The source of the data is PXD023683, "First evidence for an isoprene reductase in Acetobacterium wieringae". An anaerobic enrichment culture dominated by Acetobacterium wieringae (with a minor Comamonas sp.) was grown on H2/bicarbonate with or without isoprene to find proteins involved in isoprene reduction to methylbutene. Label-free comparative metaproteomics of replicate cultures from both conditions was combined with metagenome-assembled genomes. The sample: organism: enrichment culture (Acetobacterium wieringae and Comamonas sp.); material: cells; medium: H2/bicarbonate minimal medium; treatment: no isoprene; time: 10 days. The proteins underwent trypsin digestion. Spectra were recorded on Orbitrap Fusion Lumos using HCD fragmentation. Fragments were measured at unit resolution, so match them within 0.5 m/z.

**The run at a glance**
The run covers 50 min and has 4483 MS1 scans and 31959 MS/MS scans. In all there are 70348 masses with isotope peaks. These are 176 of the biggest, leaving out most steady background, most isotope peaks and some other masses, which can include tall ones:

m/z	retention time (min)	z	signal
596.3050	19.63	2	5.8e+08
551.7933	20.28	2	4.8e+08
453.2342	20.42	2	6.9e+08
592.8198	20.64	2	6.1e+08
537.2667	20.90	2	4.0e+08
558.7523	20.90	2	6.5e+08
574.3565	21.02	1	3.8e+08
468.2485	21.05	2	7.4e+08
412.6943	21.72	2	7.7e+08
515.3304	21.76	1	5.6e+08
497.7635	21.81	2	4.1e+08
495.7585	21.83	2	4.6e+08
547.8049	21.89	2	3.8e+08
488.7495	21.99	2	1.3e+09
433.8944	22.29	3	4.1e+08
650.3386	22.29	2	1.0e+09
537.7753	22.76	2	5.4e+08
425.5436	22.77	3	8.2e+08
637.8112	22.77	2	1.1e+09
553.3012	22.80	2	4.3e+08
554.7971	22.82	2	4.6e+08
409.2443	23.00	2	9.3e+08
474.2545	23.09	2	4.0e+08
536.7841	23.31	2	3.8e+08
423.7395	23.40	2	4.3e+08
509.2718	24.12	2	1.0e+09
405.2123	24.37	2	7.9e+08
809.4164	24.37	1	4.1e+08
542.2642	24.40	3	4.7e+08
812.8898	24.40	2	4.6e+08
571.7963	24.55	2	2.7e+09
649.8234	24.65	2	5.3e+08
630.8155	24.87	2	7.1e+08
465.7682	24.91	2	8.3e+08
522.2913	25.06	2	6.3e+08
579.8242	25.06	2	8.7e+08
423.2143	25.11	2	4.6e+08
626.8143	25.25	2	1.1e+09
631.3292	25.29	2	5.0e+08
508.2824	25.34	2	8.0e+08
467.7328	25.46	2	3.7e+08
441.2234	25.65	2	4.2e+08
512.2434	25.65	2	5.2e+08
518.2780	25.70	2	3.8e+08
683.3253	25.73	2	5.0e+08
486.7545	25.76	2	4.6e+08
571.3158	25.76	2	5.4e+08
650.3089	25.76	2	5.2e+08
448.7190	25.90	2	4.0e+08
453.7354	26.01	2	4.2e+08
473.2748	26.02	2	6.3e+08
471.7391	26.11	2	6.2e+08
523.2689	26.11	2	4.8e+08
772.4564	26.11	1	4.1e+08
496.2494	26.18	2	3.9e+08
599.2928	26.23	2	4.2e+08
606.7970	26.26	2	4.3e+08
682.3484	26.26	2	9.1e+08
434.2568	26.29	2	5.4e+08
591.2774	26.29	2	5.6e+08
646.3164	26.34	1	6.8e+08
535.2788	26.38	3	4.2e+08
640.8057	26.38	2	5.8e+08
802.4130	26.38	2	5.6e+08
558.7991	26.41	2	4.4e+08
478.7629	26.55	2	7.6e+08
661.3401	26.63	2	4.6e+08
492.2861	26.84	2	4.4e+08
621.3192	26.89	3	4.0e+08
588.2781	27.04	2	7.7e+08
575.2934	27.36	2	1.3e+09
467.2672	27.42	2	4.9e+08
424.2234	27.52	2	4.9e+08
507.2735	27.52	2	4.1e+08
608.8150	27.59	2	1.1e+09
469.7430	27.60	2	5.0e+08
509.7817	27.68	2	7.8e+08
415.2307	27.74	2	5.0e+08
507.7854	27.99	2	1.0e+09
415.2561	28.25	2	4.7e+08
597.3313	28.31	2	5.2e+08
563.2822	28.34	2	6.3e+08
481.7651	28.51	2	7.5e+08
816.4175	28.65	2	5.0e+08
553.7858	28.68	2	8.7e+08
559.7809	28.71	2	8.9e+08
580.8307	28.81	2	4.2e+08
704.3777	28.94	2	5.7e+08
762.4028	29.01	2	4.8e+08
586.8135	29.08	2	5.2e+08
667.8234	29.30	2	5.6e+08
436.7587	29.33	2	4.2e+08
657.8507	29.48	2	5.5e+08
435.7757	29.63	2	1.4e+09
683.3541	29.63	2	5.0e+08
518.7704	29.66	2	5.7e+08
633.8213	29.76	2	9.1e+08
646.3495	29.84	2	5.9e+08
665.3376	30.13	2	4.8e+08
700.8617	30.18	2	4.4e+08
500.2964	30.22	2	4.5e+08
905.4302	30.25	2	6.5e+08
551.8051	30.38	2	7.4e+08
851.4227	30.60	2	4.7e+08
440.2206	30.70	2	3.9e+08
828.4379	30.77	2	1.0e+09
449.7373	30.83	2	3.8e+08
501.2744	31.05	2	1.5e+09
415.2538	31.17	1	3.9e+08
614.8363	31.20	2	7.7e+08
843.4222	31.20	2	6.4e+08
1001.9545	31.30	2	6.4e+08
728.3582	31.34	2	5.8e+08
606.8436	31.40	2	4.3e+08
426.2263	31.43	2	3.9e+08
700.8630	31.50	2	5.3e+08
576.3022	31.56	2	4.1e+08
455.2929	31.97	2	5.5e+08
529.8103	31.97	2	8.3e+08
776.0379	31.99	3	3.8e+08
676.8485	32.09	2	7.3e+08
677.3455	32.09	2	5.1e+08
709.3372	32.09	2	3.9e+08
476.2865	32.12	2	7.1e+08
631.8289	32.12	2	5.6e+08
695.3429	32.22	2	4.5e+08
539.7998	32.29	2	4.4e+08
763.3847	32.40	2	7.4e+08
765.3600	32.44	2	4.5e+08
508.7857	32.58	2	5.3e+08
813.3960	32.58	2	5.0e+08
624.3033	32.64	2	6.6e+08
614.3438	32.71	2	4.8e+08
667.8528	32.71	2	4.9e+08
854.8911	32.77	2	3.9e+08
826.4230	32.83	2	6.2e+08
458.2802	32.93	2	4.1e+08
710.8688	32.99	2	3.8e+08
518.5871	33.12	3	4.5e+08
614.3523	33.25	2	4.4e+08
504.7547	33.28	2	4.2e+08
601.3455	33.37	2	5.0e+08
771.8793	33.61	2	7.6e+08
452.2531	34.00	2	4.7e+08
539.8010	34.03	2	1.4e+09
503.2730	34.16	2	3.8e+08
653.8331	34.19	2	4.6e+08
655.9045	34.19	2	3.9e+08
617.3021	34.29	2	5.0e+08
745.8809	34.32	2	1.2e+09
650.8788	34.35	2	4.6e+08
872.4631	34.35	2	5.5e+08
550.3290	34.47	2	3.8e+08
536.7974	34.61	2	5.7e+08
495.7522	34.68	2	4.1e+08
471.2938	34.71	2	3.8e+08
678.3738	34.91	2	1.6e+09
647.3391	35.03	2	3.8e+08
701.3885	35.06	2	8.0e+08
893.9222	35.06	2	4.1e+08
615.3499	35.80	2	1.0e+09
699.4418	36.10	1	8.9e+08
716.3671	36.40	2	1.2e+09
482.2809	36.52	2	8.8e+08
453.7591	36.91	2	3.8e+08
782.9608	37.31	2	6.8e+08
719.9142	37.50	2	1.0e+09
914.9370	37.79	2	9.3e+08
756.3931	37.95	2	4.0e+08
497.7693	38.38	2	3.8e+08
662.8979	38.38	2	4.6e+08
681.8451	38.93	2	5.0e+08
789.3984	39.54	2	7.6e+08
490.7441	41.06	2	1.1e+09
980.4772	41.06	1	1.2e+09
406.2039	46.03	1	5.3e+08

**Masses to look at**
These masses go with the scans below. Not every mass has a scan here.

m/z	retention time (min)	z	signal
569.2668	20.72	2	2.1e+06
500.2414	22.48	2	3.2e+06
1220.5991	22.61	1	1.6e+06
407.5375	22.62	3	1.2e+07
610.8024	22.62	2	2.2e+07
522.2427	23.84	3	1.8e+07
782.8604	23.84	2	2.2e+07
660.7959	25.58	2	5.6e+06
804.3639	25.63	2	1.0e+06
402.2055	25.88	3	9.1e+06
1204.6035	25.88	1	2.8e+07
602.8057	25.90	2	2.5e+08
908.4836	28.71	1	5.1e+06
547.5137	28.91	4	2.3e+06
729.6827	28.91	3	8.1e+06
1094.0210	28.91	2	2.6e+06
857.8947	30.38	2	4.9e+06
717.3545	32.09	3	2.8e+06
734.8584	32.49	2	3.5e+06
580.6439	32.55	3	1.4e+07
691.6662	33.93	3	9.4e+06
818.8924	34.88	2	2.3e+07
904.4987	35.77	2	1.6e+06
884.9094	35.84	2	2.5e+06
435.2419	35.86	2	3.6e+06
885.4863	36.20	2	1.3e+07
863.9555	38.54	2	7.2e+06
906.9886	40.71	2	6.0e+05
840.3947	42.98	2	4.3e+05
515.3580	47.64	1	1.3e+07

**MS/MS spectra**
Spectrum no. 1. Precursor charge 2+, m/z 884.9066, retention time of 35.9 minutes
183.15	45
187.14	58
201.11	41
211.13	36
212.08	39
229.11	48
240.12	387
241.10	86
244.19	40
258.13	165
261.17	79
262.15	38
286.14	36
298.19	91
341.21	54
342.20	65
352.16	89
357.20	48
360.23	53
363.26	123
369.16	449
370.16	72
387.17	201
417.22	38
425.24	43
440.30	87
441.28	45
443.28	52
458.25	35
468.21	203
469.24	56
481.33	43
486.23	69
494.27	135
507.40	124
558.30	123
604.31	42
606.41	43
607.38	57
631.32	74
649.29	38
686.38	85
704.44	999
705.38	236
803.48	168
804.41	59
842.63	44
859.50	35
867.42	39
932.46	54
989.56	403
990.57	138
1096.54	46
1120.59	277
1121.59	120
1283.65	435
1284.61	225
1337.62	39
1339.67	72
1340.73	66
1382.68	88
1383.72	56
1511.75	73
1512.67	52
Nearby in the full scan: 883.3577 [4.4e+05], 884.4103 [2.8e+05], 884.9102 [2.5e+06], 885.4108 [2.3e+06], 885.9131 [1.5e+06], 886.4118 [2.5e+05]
What each peak is: 262.15 is y(2)+ +DK, 363.26 is y(3)+ +T, 494.27 is y(4)+ +M, 607.38 is y(5)+ +L, 704.44 is y(6)+ +P, 803.48 is y(7)+ +V, 932.46 is y(8)+ +E, 989.56 is y(9)+ +G, 1120.59 is y(10)+ +M, 1283.65 is y(11)+ +Y, 1382.68 is y(12)+ +V, 1511.75 is y(13)+ +E, 258.13 is b(2)+ +EQ, 387.17 is b(3)+ +E, 486.23 is b(4)+ +V, 649.29 is b(5)+ +Y, 244.19 is y(2)-H2O+, 686.38 is y(6)-H2O+, 240.12 is b(2)-H2O+, 369.16 is b(3)-H2O+, 468.21 is b(4)-H2O+, 631.32 is b(5)-H2O+, 458.25 is a(4)+, 705.38 is y(6)+ 13C, 804.41 is y(7)+ 13C, 990.57 is y(9)+ 13C, 1121.59 is y(10)+ 13C, 1284.61 is y(11)+ 13C, 1383.72 is y(12)+ 13C, 1512.67 is y(13)+ 13C
Candidate: EQEVYMGEVPLMTDK
Chance of being right: 99%

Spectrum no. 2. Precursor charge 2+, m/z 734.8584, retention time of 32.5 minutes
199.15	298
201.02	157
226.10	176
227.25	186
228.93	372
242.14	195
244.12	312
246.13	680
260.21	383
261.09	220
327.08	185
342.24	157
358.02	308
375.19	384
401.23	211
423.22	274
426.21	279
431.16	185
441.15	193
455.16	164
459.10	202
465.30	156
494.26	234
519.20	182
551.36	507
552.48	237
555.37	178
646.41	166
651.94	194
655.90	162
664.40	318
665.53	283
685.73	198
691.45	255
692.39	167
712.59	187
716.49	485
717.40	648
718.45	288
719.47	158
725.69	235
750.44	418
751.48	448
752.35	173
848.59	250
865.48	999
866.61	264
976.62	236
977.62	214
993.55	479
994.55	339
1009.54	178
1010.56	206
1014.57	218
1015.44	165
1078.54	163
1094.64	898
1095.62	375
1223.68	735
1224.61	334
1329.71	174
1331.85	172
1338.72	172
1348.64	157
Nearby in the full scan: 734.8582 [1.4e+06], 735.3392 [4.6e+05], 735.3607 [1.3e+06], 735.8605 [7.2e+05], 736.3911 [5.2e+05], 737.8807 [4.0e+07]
What each peak is: 260.21 is y(2)+ +LK, 423.22 is y(3)+ +Y, 494.26 is y(4)+ +A, 551.36 is y(5)+ +G, 664.40 is y(6)+ +L, 751.48 is y(7)+ +S, 865.48 is y(8)+ +N, 993.55 is y(9)+ +Q, 1094.64 is y(10)+ +T, 1223.68 is y(11)+ +E, 246.13 is b(2)+ +MN, 375.19 is b(3)+ +E, 242.14 is y(2)-H2O+, 646.41 is y(6)-H2O+, 459.10 is b(4)-NH3+, 552.48 is y(5)+ 13C, 752.35 is y(7)+ 13C, 866.61 is y(8)+ 13C, 994.55 is y(9)+ 13C, 1095.62 is y(10)+ 13C, 1224.61 is y(11)+ 13C
Candidate: MNETQNSLGAYLK
Chance of being right: 99%

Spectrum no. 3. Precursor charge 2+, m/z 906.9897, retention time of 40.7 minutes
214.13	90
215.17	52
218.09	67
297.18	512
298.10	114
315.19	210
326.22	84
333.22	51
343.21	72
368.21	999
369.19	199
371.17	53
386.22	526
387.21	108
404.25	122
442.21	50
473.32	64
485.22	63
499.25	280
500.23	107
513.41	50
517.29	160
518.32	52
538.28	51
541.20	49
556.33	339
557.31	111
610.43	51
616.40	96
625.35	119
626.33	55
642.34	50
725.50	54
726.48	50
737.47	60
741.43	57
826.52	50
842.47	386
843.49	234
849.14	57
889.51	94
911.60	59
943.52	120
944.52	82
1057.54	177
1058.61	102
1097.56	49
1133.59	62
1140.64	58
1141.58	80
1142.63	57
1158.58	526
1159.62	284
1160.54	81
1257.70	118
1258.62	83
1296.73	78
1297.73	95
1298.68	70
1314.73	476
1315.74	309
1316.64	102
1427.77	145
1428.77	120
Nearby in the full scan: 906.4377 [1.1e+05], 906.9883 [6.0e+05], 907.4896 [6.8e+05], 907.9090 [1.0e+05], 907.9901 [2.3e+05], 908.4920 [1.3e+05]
What each peak is: 218.09 is y(2)+ +AK, 333.22 is y(3)+ +D, 404.25 is y(4)+ +A, 517.29 is y(5)+ +L, 616.40 is y(6)+ +V, 842.47 is y(8)+ +PE, 943.52 is y(9)+ +T, 1057.54 is y(10)+ +N, 1158.58 is y(11)+ +T, 1257.70 is y(12)+ +V, 1314.73 is y(13)+ +G, 1427.77 is y(14)+ +L, 214.13 is b(2)+ +[Carbamyl]-GL, 315.19 is b(3)+ +T, 386.22 is b(4)+ +A, 499.25 is b(5)+ +L, 556.33 is b(6)+ +G, 1140.64 is y(11)-H2O+, 1141.58 is y(11)-NH3+, 1297.73 is y(13)-NH3+, 297.18 is b(3)-H2O+, 368.21 is b(4)-H2O+, 538.28 is b(6)-H2O+, 369.19 is b(4)-H2O+ 13C, 518.32 is y(5)+ 13C, 557.31 is b(6)+ 13C, 843.49 is y(8)+ 13C, 944.52 is y(9)+ 13C, 1058.61 is y(10)+ 13C, 1142.63 is y(11)-NH3+ 13C, 1159.62 is y(11)+ 13C, 1258.62 is y(12)+ 13C, 1298.68 is y(13)-NH3+ 13C, 1315.74 is y(13)+ 13C, 1428.77 is y(14)+ 13C
Candidate: [Carbamyl]-GLTALGVTNTPEVLADAK
Chance of being right: 85%

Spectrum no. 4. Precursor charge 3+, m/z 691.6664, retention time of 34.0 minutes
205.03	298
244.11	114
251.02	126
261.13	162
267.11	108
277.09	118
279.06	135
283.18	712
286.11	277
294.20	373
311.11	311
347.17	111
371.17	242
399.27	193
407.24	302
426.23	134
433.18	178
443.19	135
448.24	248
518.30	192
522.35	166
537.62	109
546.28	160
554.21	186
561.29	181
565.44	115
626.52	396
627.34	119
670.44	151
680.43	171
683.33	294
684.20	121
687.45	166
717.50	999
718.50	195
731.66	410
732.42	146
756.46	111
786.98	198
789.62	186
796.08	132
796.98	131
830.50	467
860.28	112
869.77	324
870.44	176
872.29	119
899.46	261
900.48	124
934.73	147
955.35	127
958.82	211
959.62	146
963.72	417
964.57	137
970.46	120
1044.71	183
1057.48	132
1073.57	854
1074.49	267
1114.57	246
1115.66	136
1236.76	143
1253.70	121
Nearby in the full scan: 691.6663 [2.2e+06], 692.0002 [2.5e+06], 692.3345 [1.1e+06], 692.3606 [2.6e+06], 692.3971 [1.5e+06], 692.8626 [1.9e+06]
What each peak is: 261.13 is y(2)+ +NK, 687.45 is y(6)+, 899.46 is y(8)+ +PD, 970.46 is y(9)+ +A, 1057.48 is y(10)+ +S, 1114.57 is y(11)+ +G, 626.52 is y(12)++ +H, 683.33 is y(13)++ +I, 731.66 is y(14)++ +P, 796.08 is y(15)++ +E, 869.77 is y(16)++ +F, 963.72 is y(18)++ +GM, 205.03 is b(2)+ +FG, 244.11 is y(2)-NH3+, 371.17 is y(3)-H2O+, 670.44 is y(6)-NH3+, 900.48 is y(8)+ 13C, 1115.66 is y(11)+ 13C
Candidate: FGMFEPIHGSAPDIANQNK
Chance of being right: 99%

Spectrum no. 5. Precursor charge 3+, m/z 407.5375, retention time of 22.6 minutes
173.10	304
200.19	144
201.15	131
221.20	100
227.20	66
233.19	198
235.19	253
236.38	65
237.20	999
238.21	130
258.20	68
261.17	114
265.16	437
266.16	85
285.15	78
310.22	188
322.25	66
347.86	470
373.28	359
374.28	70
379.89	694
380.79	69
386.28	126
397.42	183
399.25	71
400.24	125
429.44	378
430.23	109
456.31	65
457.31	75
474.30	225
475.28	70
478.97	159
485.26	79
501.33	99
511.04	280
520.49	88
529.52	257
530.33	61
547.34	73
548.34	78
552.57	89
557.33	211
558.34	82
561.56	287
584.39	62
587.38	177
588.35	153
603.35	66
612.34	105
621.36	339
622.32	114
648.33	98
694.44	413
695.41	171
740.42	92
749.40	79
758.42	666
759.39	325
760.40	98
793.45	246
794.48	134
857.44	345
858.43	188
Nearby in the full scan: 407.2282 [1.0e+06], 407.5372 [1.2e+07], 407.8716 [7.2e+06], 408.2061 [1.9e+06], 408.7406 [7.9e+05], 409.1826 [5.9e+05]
What each peak is: 373.28 is y(3)+ +PEK, 474.30 is y(4)+ +T, 621.36 is y(5)+ +M[Oxidation], 758.42 is y(6)+ +H, 379.89 is y(6)++, 857.44 is y(7)+ +V, 429.44 is y(7)++, 511.04 is y(8)++ +Y, 561.56 is y(9)++ +T, 258.20 is y(2)-H2O+, 456.31 is y(4)-H2O+, 457.31 is y(4)-NH3+, 603.35 is y(5)-H2O+, 740.42 is y(6)-H2O+, 173.10 is a(2)+, 475.28 is y(4)+ 13C, 622.32 is y(5)+ 13C, 759.39 is y(6)+ 13C, 858.43 is y(7)+ 13C
Candidate: VTYVHM[Oxidation]TPEK
Chance of being right: 99%

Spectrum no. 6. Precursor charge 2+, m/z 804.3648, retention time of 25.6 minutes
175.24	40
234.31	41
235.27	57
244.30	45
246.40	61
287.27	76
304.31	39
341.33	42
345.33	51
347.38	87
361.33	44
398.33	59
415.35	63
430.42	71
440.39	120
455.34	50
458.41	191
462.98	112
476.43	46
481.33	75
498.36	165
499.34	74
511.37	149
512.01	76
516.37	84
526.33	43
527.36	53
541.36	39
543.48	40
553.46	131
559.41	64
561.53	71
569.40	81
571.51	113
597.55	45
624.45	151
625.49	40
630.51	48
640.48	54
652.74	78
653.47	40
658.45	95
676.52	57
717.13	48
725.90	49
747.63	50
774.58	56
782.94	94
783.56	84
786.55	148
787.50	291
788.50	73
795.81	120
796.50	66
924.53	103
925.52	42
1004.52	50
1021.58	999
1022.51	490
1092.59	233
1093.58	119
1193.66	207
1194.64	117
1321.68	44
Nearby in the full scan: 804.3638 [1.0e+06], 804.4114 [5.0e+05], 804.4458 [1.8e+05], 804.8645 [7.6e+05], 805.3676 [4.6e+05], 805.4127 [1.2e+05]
What each peak is: 175.24 is y(1)+ +R, 246.40 is y(2)+ +A, 553.46 is y(5)+ +SGY, 624.45 is y(6)+ +A, 787.50 is y(7)+ +Y, 924.53 is y(8)+ +H, 462.98 is y(8)++, 1021.58 is y(9)+ +P, 511.37 is y(9)++, 1092.59 is y(10)+ +A, 1193.66 is y(11)+ +T, 597.55 is y(11)++, 1321.68 is y(12)+ +Q, 725.90 is y(13)++ +E, 287.27 is b(2)+ +[Carbamyl]-NE, 415.35 is b(3)+ +Q, 516.37 is b(4)+ +T, 1004.52 is y(9)-NH3+, 398.33 is b(3)-NH3+, 498.36 is b(4)-H2O+, 569.40 is b(5)-H2O+, 559.41 is a(5)+, 625.49 is y(6)+ 13C, 788.50 is y(7)+ 13C, 925.52 is y(8)+ 13C, 1022.51 is y(9)+ 13C, 1093.58 is y(10)+ 13C, 1194.64 is y(11)+ 13C
Candidate: [Carbamyl]-NEQTAPHYASGYAR
Chance of being right: 85%

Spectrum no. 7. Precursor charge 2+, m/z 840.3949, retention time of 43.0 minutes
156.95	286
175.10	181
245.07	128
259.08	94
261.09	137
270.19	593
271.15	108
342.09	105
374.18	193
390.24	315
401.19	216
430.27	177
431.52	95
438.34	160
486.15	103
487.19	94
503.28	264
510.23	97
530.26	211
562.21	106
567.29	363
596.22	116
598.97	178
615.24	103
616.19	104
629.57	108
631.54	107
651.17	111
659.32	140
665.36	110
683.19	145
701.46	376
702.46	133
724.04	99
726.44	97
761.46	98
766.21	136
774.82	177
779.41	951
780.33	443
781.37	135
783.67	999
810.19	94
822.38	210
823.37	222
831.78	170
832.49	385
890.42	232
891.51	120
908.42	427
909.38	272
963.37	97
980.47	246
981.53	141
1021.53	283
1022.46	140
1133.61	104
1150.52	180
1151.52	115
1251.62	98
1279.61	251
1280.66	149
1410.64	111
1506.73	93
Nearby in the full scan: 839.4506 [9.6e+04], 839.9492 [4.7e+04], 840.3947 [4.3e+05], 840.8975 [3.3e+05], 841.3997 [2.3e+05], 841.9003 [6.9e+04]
What each peak is: 438.34 is y(4)+, 567.29 is y(5)+ +E, 779.41 is y(7)+ +PD, 390.24 is y(7)++, 908.42 is y(8)+ +E, 1021.53 is y(9)+ +I, 1150.52 is y(10)+ +E, 1279.61 is y(11)+ +E, 1410.64 is y(12)+ +M, 270.19 is b(2)+ +[Carbamyl]-IL, 401.19 is b(3)+ +M, 530.26 is b(4)+ +E, 659.32 is b(5)+ +E, 665.36 is y(6)-NH3+, 890.42 is y(8)-H2O+, 980.47 is b(8)-H2O+, 780.33 is y(7)+ 13C, 891.51 is y(8)-H2O+ 13C, 909.38 is y(8)+ 13C, 981.53 is b(8)-H2O+ 13C, 1022.46 is y(9)+ 13C, 1151.52 is y(10)+ 13C, 1280.66 is y(11)+ 13C
Candidate: [Carbamyl]-ILMEEIEPDEGSFK
Chance of being right: 90%

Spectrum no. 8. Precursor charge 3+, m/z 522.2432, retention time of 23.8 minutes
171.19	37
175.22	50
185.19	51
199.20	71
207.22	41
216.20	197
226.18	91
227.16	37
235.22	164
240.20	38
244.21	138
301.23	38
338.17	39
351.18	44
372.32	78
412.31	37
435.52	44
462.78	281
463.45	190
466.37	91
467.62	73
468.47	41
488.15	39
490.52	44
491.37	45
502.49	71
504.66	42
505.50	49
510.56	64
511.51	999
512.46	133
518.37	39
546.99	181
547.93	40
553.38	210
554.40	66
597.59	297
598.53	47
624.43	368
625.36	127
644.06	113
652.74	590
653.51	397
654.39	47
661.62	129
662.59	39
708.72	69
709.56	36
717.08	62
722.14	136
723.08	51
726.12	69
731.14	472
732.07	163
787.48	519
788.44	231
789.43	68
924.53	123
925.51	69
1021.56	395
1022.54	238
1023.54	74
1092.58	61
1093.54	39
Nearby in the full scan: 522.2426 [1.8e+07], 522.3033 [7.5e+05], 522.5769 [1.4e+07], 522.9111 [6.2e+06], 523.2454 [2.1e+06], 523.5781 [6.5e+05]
Relative to scan 6, the neutral mass is about 43.01 Da lighter. The peaks in common include that scan's y(6)+, y(7)+, y(8)+, y(9)+, y(9)++, y(10)+, y(11)++ and y(13)++. Shifted by that mass: scan 6's b(2)+ to 244.21, b(3)+ to 372.32.
What each peak is: 175.22 is y(1)+ +R, 466.37 is y(4)+ +GYA, 553.38 is y(5)+ +S, 624.43 is y(6)+ +A, 787.48 is y(7)+ +Y, 924.53 is y(8)+ +H, 1021.56 is y(9)+ +P, 511.51 is y(9)++, 1092.58 is y(10)+ +A, 546.99 is y(10)++, 597.59 is y(11)++ +T, 661.62 is y(12)++ +Q, 726.12 is y(13)++ +E, 244.21 is b(2)+ +NE, 372.32 is b(3)+ +Q, 226.18 is b(2)-H2O+, 216.20 is a(2)+, 554.40 is y(5)+ 13C, 625.36 is y(6)+ 13C, 788.44 is y(7)+ 13C, 925.51 is y(8)+ 13C, 1022.54 is y(9)+ 13C, 1093.54 is y(10)+ 13C
Candidate: NEQTAPHYASGYAR
Chance of being right: 99%

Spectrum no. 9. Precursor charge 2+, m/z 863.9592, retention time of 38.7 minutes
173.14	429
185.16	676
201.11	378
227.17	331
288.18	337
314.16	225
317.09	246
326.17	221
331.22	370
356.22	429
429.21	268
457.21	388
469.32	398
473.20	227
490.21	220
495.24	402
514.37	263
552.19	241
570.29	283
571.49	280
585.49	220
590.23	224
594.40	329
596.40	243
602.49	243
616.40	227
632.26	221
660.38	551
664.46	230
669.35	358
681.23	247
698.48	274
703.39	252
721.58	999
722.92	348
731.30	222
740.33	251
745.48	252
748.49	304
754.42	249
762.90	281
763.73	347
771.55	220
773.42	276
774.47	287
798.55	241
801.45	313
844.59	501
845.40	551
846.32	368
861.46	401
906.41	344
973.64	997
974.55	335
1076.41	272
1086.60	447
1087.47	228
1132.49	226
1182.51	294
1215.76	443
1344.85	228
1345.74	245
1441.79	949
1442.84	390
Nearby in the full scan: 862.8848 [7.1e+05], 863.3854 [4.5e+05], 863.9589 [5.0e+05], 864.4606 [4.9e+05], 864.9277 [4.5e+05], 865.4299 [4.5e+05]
What each peak is: 331.22 is y(3)+ +AIK, 660.38 is y(6)+ +EAE, 773.42 is y(7)+ +I, 844.59 is y(8)+ +A, 973.64 is y(9)+ +E, 1086.60 is y(10)+ +L, 1215.76 is y(11)+ +E, 1344.85 is y(12)+ +E, 1441.79 is y(13)+ +P, 721.58 is y(13)++, 185.16 is b(2)+ +IA, 754.42 is b(7)+, 314.16 is y(3)-NH3+, 514.37 is y(5)-NH3+, 762.90 is y(14)-H2O++, 798.55 is y(15)-H2O++, 974.55 is y(9)+ 13C, 1087.47 is y(10)+ 13C, 1442.84 is y(13)+ 13C
Candidate: IATPEELEAIEAEAIK
Chance of being right: 99%

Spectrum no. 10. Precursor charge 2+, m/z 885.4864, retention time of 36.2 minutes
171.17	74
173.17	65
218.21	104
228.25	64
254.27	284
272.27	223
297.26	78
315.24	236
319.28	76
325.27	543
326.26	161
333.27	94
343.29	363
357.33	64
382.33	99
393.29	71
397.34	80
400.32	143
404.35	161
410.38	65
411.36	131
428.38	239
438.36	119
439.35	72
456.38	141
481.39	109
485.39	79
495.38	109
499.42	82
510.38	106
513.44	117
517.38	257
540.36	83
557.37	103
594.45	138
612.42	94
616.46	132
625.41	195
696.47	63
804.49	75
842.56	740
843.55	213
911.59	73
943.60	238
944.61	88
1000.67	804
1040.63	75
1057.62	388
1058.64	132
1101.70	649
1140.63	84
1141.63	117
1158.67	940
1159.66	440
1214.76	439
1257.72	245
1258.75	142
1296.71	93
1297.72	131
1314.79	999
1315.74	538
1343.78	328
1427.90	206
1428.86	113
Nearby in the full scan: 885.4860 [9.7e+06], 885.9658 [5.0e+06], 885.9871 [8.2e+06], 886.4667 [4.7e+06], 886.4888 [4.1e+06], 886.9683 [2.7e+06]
Against scan 3, this peptide measures about 43.01 Da lighter. Recurring here: scan 3's y(6)+, y(8)+, y(9)+, y(10)+, y(11)+, y(12)+, y(13)+ and y(14)+. Moved by the same mass: scan 3's b(2)+ to 171.17, b(3)+ to 272.27, b(4)+ to 343.29, b(5)+ to 456.38, b(6)+ to 513.44.
What each peak is: 218.21 is y(2)+ +AK, 333.27 is y(3)+ +D, 404.35 is y(4)+ +A, 517.38 is y(5)+ +L, 616.46 is y(6)+ +V, 842.56 is y(8)+ +PE, 943.60 is y(9)+ +T, 1057.62 is y(10)+ +N, 1158.67 is y(11)+ +T, 1257.72 is y(12)+ +V, 1314.79 is y(13)+ +G, 1427.90 is y(14)+ +L, 171.17 is b(2)+ +GL, 272.27 is b(3)+ +T, 343.29 is b(4)+ +A, 456.38 is b(5)+ +L, 513.44 is b(6)+ +G, 612.42 is b(7)+ +V, 499.42 is y(5)-H2O+, 1040.63 is y(10)-NH3+, 1140.63 is y(11)-H2O+, 1141.63 is y(11)-NH3+, 1296.71 is y(13)-H2O+, 1297.72 is y(13)-NH3+, 254.27 is b(3)-H2O+, 325.27 is b(4)-H2O+, 438.36 is b(5)-H2O+, 495.38 is b(6)-H2O+, 594.45 is b(7)-H2O+, 696.47 is b(8)-NH3+, 911.59 is b(10)-NH3+, 428.38 is a(5)+, 485.39 is a(6)+, 315.24 is a(4)+ or y(3)-H2O+, 843.55 is y(8)+ 13C, 944.61 is y(9)+ 13C, 1058.64 is y(10)+ 13C, 1159.66 is y(11)+ 13C, 1258.75 is y(12)+ 13C, 1315.74 is y(13)+ 13C, 1428.86 is y(14)+ 13C
Candidate: GLTALGVTNTPEVLADAK
Chance of being right: 99%

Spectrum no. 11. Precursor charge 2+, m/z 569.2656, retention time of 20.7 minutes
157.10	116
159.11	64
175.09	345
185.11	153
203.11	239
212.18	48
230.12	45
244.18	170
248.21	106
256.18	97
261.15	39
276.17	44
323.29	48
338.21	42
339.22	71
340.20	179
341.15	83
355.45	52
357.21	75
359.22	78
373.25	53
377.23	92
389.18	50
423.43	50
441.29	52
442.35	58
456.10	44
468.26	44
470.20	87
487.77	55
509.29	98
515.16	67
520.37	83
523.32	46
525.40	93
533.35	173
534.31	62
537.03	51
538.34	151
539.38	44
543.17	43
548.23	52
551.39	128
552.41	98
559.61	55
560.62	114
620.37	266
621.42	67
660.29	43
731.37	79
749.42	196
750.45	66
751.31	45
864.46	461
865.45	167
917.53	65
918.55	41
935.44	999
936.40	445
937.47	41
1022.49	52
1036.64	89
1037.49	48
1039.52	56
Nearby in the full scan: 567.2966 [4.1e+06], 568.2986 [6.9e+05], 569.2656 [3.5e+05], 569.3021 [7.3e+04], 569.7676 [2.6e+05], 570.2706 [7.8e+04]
What each peak is: 248.21 is y(2)+ +TK, 377.23 is y(3)+ +E, 533.35 is y(5)+ +GV, 620.37 is y(6)+ +S, 749.42 is y(7)+ +E, 864.46 is y(8)+ +D, 935.44 is y(9)+ +A, 468.26 is y(9)++, 1036.64 is y(10)+ +T, 203.11 is b(2)+ +TT, 389.18 is b(4)+ +AD, 230.12 is y(2)-H2O+, 359.22 is y(3)-H2O+, 731.37 is y(7)-H2O+, 917.53 is y(9)-H2O+, 185.11 is b(2)-H2O+, 256.18 is b(3)-H2O+, 175.09 is a(2)+, 560.62 is p-H2O++, 534.31 is y(5)+ 13C, 621.42 is y(6)+ 13C, 750.45 is y(7)+ 13C, 865.45 is y(8)+ 13C, 918.55 is y(9)-H2O+ 13C, 936.40 is y(9)+ 13C, 1037.49 is y(10)+ 13C
Candidate: TTADESGVETK
Chance of being right: 99%

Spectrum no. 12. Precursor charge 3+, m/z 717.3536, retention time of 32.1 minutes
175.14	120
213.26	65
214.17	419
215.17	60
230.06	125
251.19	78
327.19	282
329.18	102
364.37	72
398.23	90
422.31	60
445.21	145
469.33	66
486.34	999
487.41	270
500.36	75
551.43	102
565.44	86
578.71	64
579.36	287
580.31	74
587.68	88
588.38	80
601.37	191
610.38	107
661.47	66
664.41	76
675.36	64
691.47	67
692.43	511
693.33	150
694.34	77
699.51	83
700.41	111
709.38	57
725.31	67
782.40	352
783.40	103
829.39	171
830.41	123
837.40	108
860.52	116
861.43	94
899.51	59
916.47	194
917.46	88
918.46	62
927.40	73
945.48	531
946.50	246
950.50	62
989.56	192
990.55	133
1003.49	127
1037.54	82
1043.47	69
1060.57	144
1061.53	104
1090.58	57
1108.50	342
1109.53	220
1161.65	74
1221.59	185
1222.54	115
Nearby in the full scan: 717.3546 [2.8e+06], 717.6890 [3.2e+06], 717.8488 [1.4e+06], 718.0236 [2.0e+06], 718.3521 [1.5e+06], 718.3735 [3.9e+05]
What each peak is: 175.14 is y(1)+ +R, 486.34 is y(4)+ +PTI, 601.37 is y(5)+ +D, 829.39 is y(7)+ +NN, 916.47 is y(8)+ +S, 1003.49 is y(9)+ +S, 1060.57 is y(10)+ +G, 1161.65 is y(11)+ +T, 230.06 is b(2)+ +DN, 329.18 is b(3)+ +V, 579.36 is b(5)+ +LH, 692.43 is b(6)+ +L, 860.52 is b(8)+ +PA, 989.56 is b(9)+ +E, 1090.58 is b(10)+ +T, 661.47 is b(13)++ +GSS, 469.33 is y(4)-NH3+, 899.51 is y(8)-NH3+, 1043.47 is y(10)-NH3+, 675.36 is b(6)-NH3+, 565.44 is b(11)-H2O++, 709.38 is b(14)-H2O++, 664.41 is a(6)+, 487.41 is y(4)+ 13C, 580.31 is b(5)+ 13C, 693.33 is b(6)+ 13C, 917.46 is y(8)+ 13C, 990.55 is b(9)+ 13C, 1061.53 is y(10)+ 13C
Candidate: DNVLHLPAETGSSNNDPTIR
Chance of being right: 99%

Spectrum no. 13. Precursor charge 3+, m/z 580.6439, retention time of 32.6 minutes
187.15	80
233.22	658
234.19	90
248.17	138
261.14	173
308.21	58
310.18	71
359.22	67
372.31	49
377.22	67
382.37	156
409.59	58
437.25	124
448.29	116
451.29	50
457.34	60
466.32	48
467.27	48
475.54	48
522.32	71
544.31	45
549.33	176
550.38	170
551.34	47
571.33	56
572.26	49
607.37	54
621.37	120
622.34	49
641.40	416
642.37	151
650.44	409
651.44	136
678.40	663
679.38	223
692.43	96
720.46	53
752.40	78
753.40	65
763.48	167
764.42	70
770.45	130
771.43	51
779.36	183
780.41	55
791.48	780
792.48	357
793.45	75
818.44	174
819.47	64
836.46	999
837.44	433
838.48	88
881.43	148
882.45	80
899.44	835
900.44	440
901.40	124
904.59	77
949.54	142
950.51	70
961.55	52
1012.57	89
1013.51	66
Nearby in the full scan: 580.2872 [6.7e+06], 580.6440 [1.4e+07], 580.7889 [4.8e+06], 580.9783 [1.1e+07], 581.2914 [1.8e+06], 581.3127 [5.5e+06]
What each peak is: 248.17 is y(2)+ +TK, 377.22 is y(3)+ +E, 448.29 is y(4)+ +A, 549.33 is y(5)+ +T, 650.44 is y(6)+ +T, 779.36 is y(7)+ +E, 836.46 is y(8)+ +G, 949.54 is y(9)+ +L, 308.21 is b(3)+ +VAH, 437.25 is b(4)+ +E, 621.37 is b(6)+ +IA, 678.40 is b(7)+ +G, 791.48 is b(8)+ +L, 904.59 is b(9)+ +L, 961.55 is b(10)+ +G, 359.22 is y(3)-H2O+, 818.44 is y(8)-H2O+, 466.32 is y(9)-H2O++, 522.32 is a(5)+, 622.34 is b(6)+ 13C, 651.44 is y(6)+ 13C, 679.38 is b(7)+ 13C, 780.41 is y(7)+ 13C, 792.48 is b(8)+ 13C, 819.47 is y(8)-H2O+ 13C, 837.44 is y(8)+ 13C, 950.51 is y(9)+ 13C
Candidate: VAHEIAGLLGETTAETK
Chance of being right: 99%

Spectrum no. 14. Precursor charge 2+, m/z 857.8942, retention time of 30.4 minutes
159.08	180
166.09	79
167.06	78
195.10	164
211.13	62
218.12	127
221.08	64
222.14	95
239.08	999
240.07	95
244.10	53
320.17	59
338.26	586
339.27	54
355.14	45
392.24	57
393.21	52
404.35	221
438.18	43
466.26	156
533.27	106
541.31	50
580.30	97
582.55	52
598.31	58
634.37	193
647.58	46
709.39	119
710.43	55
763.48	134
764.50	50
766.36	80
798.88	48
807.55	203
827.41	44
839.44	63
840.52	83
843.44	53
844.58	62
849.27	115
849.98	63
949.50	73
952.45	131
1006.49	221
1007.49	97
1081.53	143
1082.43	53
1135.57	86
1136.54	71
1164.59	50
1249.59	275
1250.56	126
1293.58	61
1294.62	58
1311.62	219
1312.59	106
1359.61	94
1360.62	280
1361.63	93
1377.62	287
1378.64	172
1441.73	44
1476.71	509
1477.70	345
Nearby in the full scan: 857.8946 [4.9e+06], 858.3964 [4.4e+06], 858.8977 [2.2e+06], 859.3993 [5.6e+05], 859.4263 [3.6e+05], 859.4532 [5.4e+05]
What each peak is: 218.12 is y(2)+ +AK, 404.35 is y(3)+ +W, 533.27 is y(4)+ +E, 634.37 is y(5)+ +T, 763.48 is y(6)+ +E, 949.50 is y(7)+ +W, 1006.49 is y(8)+ +G, 1135.57 is y(9)+ +E, 1249.59 is y(10)+ +N, 1377.62 is y(11)+ +Q, 1476.71 is y(12)+ +V, 807.55 is y(13)++ +H, 239.08 is b(2)+ +TH, 338.26 is b(3)+ +V, 466.26 is b(4)+ +Q, 580.30 is b(5)+ +N, 709.39 is b(6)+ +E, 766.36 is b(7)+ +G, 952.45 is b(8)+ +W, 1081.53 is b(9)+ +E, 541.31 is b(9)++, 1311.62 is b(11)+ +TE, 1359.61 is y(11)-H2O+, 1360.62 is y(11)-NH3+, 221.08 is b(2)-H2O+, 222.14 is b(2)-NH3+, 320.17 is b(3)-H2O+, 1164.59 is b(10)-H2O+, 1293.58 is b(11)-H2O+, 211.13 is a(2)+, 438.18 is a(4)+, 159.08 is immonium W, 710.43 is b(6)+ 13C, 764.50 is y(6)+ 13C, 1007.49 is y(8)+ 13C, 1082.43 is b(9)+ 13C, 1136.54 is y(9)+ 13C, 1250.56 is y(10)+ 13C, 1312.59 is b(11)+ 13C, 1361.63 is y(11)-NH3+ 13C, 1378.64 is y(11)+ 13C, 1477.70 is y(12)+ 13C
Candidate: THVQNEGWETEWAK
Chance of being right: 99%

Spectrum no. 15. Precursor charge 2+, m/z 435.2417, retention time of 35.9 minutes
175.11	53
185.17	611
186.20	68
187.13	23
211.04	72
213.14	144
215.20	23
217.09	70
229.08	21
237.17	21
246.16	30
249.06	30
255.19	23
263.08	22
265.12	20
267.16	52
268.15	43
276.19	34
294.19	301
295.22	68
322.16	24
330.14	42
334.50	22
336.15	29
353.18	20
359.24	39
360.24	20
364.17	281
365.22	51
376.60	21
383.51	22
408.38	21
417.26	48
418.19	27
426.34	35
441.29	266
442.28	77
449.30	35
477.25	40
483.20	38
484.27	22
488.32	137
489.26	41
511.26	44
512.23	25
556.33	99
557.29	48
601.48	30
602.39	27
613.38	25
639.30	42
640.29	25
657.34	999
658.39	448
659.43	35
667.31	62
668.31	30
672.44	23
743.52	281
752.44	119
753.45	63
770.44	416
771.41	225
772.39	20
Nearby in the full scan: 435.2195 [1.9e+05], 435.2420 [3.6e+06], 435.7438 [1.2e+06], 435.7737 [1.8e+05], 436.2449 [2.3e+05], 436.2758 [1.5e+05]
What each peak is: 294.19 is y(2)+ +FK, 441.29 is y(3)+ +F, 556.33 is y(4)+ +D, 657.34 is y(5)+ +T, 770.44 is y(6)+ +L, 213.14 is b(2)+ +VL, 276.19 is y(2)-H2O+, 639.30 is y(5)-H2O+, 752.44 is y(6)-H2O+, 185.17 is a(2)+, 442.28 is y(3)+ 13C, 557.29 is y(4)+ 13C, 658.39 is y(5)+ 13C, 771.41 is y(6)+ 13C
Candidate: VLTDFFK
Chance of being right: 90%

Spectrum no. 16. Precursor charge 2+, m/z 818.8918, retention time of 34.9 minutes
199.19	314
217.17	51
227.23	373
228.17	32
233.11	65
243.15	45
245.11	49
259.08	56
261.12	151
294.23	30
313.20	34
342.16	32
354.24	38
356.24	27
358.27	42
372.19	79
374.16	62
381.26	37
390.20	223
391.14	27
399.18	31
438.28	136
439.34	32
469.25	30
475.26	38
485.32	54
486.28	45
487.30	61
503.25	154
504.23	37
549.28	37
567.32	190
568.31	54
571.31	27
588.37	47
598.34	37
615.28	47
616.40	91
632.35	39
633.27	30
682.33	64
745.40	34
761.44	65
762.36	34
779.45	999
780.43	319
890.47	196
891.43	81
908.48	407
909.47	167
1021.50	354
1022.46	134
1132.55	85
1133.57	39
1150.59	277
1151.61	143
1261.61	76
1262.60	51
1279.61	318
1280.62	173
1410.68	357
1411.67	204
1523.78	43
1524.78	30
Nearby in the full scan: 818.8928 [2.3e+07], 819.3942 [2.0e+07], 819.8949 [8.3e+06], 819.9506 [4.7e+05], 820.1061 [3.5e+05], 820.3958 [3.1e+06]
Compared with scan 7, this peptide measures about 43.01 Da lighter. The peaks in common include scan 7's y(5)+, y(7)+, y(7)++, y(8)+, y(9)+, y(10)+, y(11)+ and y(12)+. Moved by the same mass: scan 7's b(2)+ to 227.23, b(3)+ to 358.27, b(4)+ to 487.30, b(5)+ to 616.40.
What each peak is: 294.23 is y(2)+ +FK, 381.26 is y(3)+ +S, 438.28 is y(4)+ +G, 567.32 is y(5)+ +E, 682.33 is y(6)+ +D, 779.45 is y(7)+ +P, 390.20 is y(7)++, 908.48 is y(8)+ +E, 1021.50 is y(9)+ +I, 1150.59 is y(10)+ +E, 1279.61 is y(11)+ +E, 1410.68 is y(12)+ +M, 1523.78 is y(13)+ +L, 227.23 is b(2)+ +IL, 358.27 is b(3)+ +M, 487.30 is b(4)+ +E, 616.40 is b(5)+ +E, 549.28 is y(5)-H2O+, 761.44 is y(7)-H2O+, 890.47 is y(8)-H2O+, 1132.55 is y(10)-H2O+, 1261.61 is y(11)-H2O+, 469.25 is b(4)-H2O+, 598.34 is b(5)-H2O+, 199.19 is a(2)+, 588.37 is a(5)+, 439.34 is y(4)+ 13C, 568.31 is y(5)+ 13C, 780.43 is y(7)+ 13C, 909.47 is y(8)+ 13C, 1022.46 is y(9)+ 13C, 1151.61 is y(10)+ 13C, 1280.62 is y(11)+ 13C, 1411.67 is y(12)+ 13C, 1524.78 is y(13)+ 13C
Candidate: ILMEEIEPDEGSFK
Chance of being right: 99%

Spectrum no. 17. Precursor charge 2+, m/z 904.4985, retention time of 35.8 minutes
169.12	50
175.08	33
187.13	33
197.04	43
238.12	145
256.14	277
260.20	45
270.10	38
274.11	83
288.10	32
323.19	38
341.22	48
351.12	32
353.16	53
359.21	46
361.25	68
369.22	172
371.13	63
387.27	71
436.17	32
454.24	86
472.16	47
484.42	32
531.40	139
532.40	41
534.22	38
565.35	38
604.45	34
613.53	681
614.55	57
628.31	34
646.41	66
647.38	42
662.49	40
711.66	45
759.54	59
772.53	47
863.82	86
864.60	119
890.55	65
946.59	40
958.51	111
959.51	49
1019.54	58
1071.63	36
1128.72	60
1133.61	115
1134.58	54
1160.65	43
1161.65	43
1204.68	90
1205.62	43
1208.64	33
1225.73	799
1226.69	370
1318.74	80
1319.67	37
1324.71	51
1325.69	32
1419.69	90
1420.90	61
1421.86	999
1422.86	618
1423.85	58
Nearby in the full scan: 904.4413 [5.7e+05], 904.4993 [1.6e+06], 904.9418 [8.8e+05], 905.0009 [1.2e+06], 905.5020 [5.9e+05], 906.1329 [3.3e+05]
What each peak is: 175.08 is y(1)+ +R, 772.53 is y(6)+, 958.51 is y(8)+ +GE, 1071.63 is y(9)+ +L, 1128.72 is y(10)+ +G, 1225.73 is y(11)+ +P, 613.53 is y(11)++, 1324.71 is y(12)+ +V, 1421.86 is y(13)+ +P, 484.42 is b(5)+, 1208.64 is y(11)-NH3+, 256.14 is b(3)-H2O+, 369.22 is b(4)-H2O+, 565.35 is b(6)-H2O+, 662.49 is b(7)-H2O+, 359.21 is a(4)+, 274.11 is b(3)+ or y(2)+, 959.51 is y(8)+ 13C, 1226.69 is y(11)+ 13C, 1325.69 is y(12)+ 13C, 1422.86 is y(13)+ 13C
Candidate: ATTIPVPGLGEQQEIVR
Chance of being right: 80%
Lower-ranked matches: ATTIPVPGLGEQQEVIR 15%
The order of two neighbouring residues is in doubt.

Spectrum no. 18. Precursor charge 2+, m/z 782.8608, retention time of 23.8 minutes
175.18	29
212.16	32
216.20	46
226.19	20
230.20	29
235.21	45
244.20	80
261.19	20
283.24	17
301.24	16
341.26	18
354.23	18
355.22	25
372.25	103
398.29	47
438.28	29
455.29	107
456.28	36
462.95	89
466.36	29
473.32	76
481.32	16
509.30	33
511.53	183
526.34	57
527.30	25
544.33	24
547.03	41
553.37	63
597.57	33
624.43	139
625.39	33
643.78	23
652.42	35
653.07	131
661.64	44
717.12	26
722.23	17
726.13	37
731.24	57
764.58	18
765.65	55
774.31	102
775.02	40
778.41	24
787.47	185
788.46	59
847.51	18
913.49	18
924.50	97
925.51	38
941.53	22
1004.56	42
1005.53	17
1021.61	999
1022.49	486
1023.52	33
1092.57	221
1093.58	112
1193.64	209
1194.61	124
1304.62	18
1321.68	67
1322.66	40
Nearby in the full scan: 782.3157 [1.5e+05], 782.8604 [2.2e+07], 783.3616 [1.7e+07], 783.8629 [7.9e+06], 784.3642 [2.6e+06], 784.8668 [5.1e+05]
Same neutral mass as scan 8, at another charge and at about the same time. Shared peaks include that scan's y(8)+, y(9)+, y(9)++, y(10)+, y(10)++, y(11)++, y(12)++ and y(13)++.
What each peak is: 175.18 is y(1)+ +R, 466.36 is y(4)+ +GYA, 553.37 is y(5)+ +S, 624.43 is y(6)+ +A, 787.47 is y(7)+ +Y, 924.50 is y(8)+ +H, 462.95 is y(8)++, 1021.61 is y(9)+ +P, 511.53 is y(9)++, 1092.57 is y(10)+ +A, 547.03 is y(10)++, 1193.64 is y(11)+ +T, 597.57 is y(11)++, 1321.68 is y(12)+ +Q, 661.64 is y(12)++, 726.13 is y(13)++ +E, 244.20 is b(2)+ +NE, 372.25 is b(3)+ +Q, 473.32 is b(4)+ +T, 544.33 is b(5)+ +A, 778.41 is b(7)+ +PH, 941.53 is b(8)+ +Y, 1004.56 is y(9)-NH3+, 226.19 is b(2)-H2O+, 354.23 is b(3)-H2O+, 355.22 is b(3)-NH3+, 455.29 is b(4)-H2O+, 526.34 is b(5)-H2O+, 216.20 is a(2)+, 625.39 is y(6)+ 13C, 788.46 is y(7)+ 13C, 925.51 is y(8)+ 13C, 1005.53 is y(9)-NH3+ 13C, 1022.49 is y(9)+ 13C, 1093.58 is y(10)+ 13C, 1194.61 is y(11)+ 13C, 1322.66 is y(12)+ 13C
Candidate: NEQTAPHYASGYAR
Chance of being right: 99%

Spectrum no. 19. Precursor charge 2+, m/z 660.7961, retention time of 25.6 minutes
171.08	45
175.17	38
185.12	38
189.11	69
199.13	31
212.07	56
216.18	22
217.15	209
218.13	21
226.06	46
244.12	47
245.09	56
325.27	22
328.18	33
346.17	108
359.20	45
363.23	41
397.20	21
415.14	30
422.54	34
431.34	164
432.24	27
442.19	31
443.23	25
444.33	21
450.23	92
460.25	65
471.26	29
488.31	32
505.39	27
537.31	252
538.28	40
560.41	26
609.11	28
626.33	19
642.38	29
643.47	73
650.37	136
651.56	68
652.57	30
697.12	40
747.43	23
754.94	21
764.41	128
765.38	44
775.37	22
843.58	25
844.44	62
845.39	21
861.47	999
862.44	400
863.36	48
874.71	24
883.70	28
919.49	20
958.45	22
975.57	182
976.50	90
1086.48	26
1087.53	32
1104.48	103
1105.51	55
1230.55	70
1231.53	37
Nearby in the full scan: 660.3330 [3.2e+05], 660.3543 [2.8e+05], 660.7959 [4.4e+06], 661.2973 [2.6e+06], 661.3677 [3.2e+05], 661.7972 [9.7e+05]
What each peak is: 175.17 is y(1)+ +R, 363.23 is y(3)+ +GM, 450.23 is y(4)+ +S, 537.31 is y(5)+ +S, 650.37 is y(6)+ +L, 764.41 is y(7)+ +N, 861.47 is y(8)+ +P, 431.34 is y(8)++, 975.57 is y(9)+ +N, 488.31 is y(9)++, 1104.48 is y(10)+ +E, 217.15 is b(2)+ +TD, 346.17 is b(3)+ +E, 460.25 is b(4)+ +N, 747.43 is y(7)-NH3+, 844.44 is y(8)-NH3+, 1086.48 is y(10)-H2O+, 1087.53 is y(10)-NH3+, 199.13 is b(2)-H2O+, 328.18 is b(3)-H2O+, 442.19 is b(4)-H2O+, 189.11 is a(2)+, 538.28 is y(5)+ 13C, 651.56 is y(6)+ 13C, 765.38 is y(7)+ 13C, 845.39 is y(8)-NH3+ 13C, 862.44 is y(8)+ 13C, 976.50 is y(9)+ 13C, 1105.51 is y(10)+ 13C
Candidate: TDENPNLSSGMR
Chance of being right: 99%

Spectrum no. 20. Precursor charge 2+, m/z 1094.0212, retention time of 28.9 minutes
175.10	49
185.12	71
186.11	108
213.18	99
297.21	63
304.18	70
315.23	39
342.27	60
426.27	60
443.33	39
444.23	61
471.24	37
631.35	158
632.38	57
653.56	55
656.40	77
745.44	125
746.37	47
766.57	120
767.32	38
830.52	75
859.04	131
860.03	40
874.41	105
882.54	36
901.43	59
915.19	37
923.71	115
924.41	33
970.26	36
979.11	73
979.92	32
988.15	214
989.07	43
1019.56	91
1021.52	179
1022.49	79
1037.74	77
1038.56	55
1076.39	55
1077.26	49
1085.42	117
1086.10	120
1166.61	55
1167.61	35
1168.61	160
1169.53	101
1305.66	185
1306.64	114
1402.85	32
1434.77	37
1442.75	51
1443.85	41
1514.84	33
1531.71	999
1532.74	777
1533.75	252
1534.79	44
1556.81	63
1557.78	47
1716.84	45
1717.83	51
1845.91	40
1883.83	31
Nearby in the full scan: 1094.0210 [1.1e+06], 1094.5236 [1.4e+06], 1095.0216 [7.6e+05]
What each peak is: 175.10 is y(1)+ +R, 304.18 is y(2)+ +E, 631.35 is y(5)+ +PTE, 745.44 is y(6)+ +N, 874.41 is y(7)+ +E, 1021.52 is y(8)+ +F, 1168.61 is y(9)+ +F, 1305.66 is y(10)+ +H, 653.56 is y(10)++, 1434.77 is y(11)+ +E, 1531.71 is y(12)+ +P, 766.57 is y(12)++, 830.52 is y(13)++ +K, 1716.84 is y(14)+ +G, 859.04 is y(14)++, 1845.91 is y(15)+ +E, 923.71 is y(15)++, 988.15 is y(16)++ +E, 1037.74 is y(17)++ +V, 213.18 is b(2)+ +IV, 342.27 is b(3)+ +E, 471.24 is b(4)+ +E, 656.40 is b(6)+ +GK, 882.54 is b(8)+ +PE, 1019.56 is b(9)+ +H, 1166.61 is b(10)+ +F, 1442.75 is b(12)+ +FE, 1556.81 is b(13)+ +N, 1883.83 is b(16)+ +PTE, 1514.84 is y(12)-NH3+, 979.11 is y(16)-H2O++, 185.12 is a(2)+, 443.33 is a(4)+, 632.38 is y(5)+ 13C, 746.37 is y(6)+ 13C, 1022.49 is y(8)+ 13C, 1167.61 is b(10)+ 13C, 1169.53 is y(9)+ 13C, 1306.64 is y(10)+ 13C, 1443.85 is b(12)+ 13C, 1532.74 is y(12)+ 13C, 1557.78 is b(13)+ 13C, 1717.83 is y(14)+ 13C
Candidate: IVEEGKPEHFFENPTEER
Chance of being right: 99%

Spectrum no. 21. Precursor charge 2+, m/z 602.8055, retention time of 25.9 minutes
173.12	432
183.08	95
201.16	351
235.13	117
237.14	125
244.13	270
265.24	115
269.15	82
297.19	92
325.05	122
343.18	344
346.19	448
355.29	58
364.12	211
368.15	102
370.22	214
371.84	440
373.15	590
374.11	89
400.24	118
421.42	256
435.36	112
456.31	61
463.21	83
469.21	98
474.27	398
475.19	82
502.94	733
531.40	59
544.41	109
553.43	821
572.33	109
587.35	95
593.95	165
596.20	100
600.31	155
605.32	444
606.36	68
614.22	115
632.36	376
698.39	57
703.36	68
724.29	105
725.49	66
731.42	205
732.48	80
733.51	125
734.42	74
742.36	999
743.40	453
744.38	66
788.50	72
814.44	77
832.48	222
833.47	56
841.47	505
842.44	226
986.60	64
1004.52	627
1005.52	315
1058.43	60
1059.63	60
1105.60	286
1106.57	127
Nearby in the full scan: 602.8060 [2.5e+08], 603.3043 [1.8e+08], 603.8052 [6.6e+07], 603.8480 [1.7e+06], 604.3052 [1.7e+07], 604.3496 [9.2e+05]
Against scan 5, the neutral mass is about 15.99 Da lighter. Shared peaks include scan 5's y(3)+ and y(4)+. Shifted by that mass, divided by the ion's charge: that scan's y(5)+ to 605.32, y(6)+ to 742.36, y(6)++ to 371.84, y(7)+ to 841.47, y(7)++ to 421.42.
What each peak is: 373.15 is y(3)+ +PEK, 474.27 is y(4)+ +T, 605.32 is y(5)+ +M, 742.36 is y(6)+ +H, 371.84 is y(6)++, 841.47 is y(7)+ +V, 421.42 is y(7)++, 1004.52 is y(8)+ +Y, 502.94 is y(8)++, 1105.60 is y(9)+ +T, 553.43 is y(9)++, 201.16 is b(2)+ +VT, 364.12 is b(3)+ +Y, 463.21 is b(4)+ +V, 600.31 is b(5)+ +H, 731.42 is b(6)+ +M, 832.48 is b(7)+ +T, 1058.43 is b(9)+ +PE, 355.29 is y(3)-H2O+, 456.31 is y(4)-H2O+, 587.35 is y(5)-H2O+, 986.60 is y(8)-H2O+, 544.41 is y(9)-H2O++, 183.08 is b(2)-H2O+, 346.19 is b(3)-H2O+, 814.44 is b(7)-H2O+, 173.12 is a(2)+, 435.36 is a(4)+, 572.33 is a(5)+, 703.36 is a(6)+, 593.95 is p-H2O++, 374.11 is y(3)+ 13C, 475.19 is y(4)+ 13C, 606.36 is y(5)+ 13C, 732.48 is b(6)+ 13C, 743.40 is y(6)+ 13C, 833.47 is b(7)+ 13C, 842.44 is y(7)+ 13C, 1005.52 is y(8)+ 13C, 1106.57 is y(9)+ 13C
Candidate: VTYVHMTPEK
Chance of being right: 99%

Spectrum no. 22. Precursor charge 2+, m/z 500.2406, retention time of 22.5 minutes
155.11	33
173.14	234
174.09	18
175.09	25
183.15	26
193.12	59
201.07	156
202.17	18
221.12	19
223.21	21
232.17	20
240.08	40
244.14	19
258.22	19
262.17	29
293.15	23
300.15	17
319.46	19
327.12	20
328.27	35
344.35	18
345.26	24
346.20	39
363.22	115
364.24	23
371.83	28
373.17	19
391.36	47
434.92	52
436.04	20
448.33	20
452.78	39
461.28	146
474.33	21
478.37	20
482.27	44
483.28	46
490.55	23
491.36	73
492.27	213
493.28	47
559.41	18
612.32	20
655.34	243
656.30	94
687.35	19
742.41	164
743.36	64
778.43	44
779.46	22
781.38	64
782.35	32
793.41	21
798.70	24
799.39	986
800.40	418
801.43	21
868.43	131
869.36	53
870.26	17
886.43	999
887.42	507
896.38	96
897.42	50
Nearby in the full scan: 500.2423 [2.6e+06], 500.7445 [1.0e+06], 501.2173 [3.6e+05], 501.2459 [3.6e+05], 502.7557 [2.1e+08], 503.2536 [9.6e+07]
What each peak is: 175.09 is y(1)+ +R, 262.17 is y(2)+ +S, 363.22 is y(3)+ +T, 492.27 is y(4)+ +E, 655.34 is y(5)+ +Y, 742.41 is y(6)+ +S, 371.83 is y(6)++, 799.39 is y(7)+ +G, 886.43 is y(8)+ +S, 201.07 is b(2)+ +LS, 346.20 is y(3)-NH3+, 474.33 is y(4)-H2O+, 781.38 is y(7)-H2O+, 868.43 is y(8)-H2O+, 183.15 is b(2)-H2O+, 240.08 is b(3)-H2O+, 173.14 is a(2)+, 364.24 is y(3)+ 13C, 493.28 is y(4)+ 13C, 656.30 is y(5)+ 13C, 743.36 is y(6)+ 13C, 800.40 is y(7)+ 13C, 887.42 is y(8)+ 13C
Candidate: LSGSYETSR
Chance of being right: 99%

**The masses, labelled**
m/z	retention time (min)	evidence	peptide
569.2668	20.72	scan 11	TTADESGVETK
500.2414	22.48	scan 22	LSGSYETSR
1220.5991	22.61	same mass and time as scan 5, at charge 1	VTYVHM[Oxidation]TPEK
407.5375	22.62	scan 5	VTYVHM[Oxidation]TPEK
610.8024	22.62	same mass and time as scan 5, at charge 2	VTYVHM[Oxidation]TPEK
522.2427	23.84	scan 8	NEQTAPHYASGYAR
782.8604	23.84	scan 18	NEQTAPHYASGYAR
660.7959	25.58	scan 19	TDENPNLSSGMR
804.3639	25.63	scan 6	[Carbamyl]-NEQTAPHYASGYAR
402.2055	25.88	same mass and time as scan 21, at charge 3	VTYVHMTPEK
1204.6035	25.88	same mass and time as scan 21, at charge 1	VTYVHMTPEK
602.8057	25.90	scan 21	VTYVHMTPEK
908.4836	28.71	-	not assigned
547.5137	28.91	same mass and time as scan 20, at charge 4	IVEEGKPEHFFENPTEER
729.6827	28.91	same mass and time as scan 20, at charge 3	IVEEGKPEHFFENPTEER
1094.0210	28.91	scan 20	IVEEGKPEHFFENPTEER
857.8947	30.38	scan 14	THVQNEGWETEWAK
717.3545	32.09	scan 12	DNVLHLPAETGSSNNDPTIR
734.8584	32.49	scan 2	MNETQNSLGAYLK
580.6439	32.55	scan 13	VAHEIAGLLGETTAETK
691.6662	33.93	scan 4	FGMFEPIHGSAPDIANQNK
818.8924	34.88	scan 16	ILMEEIEPDEGSFK
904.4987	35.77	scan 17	ATTIPVPGLGEQQEIVR (uncertain)
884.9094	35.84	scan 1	EQEVYMGEVPLMTDK
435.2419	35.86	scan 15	VLTDFFK
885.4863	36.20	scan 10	GLTALGVTNTPEVLADAK
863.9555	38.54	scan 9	IATPEELEAIEAEAIK
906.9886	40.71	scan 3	[Carbamyl]-GLTALGVTNTPEVLADAK
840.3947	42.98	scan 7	[Carbamyl]-ILMEEIEPDEGSFK
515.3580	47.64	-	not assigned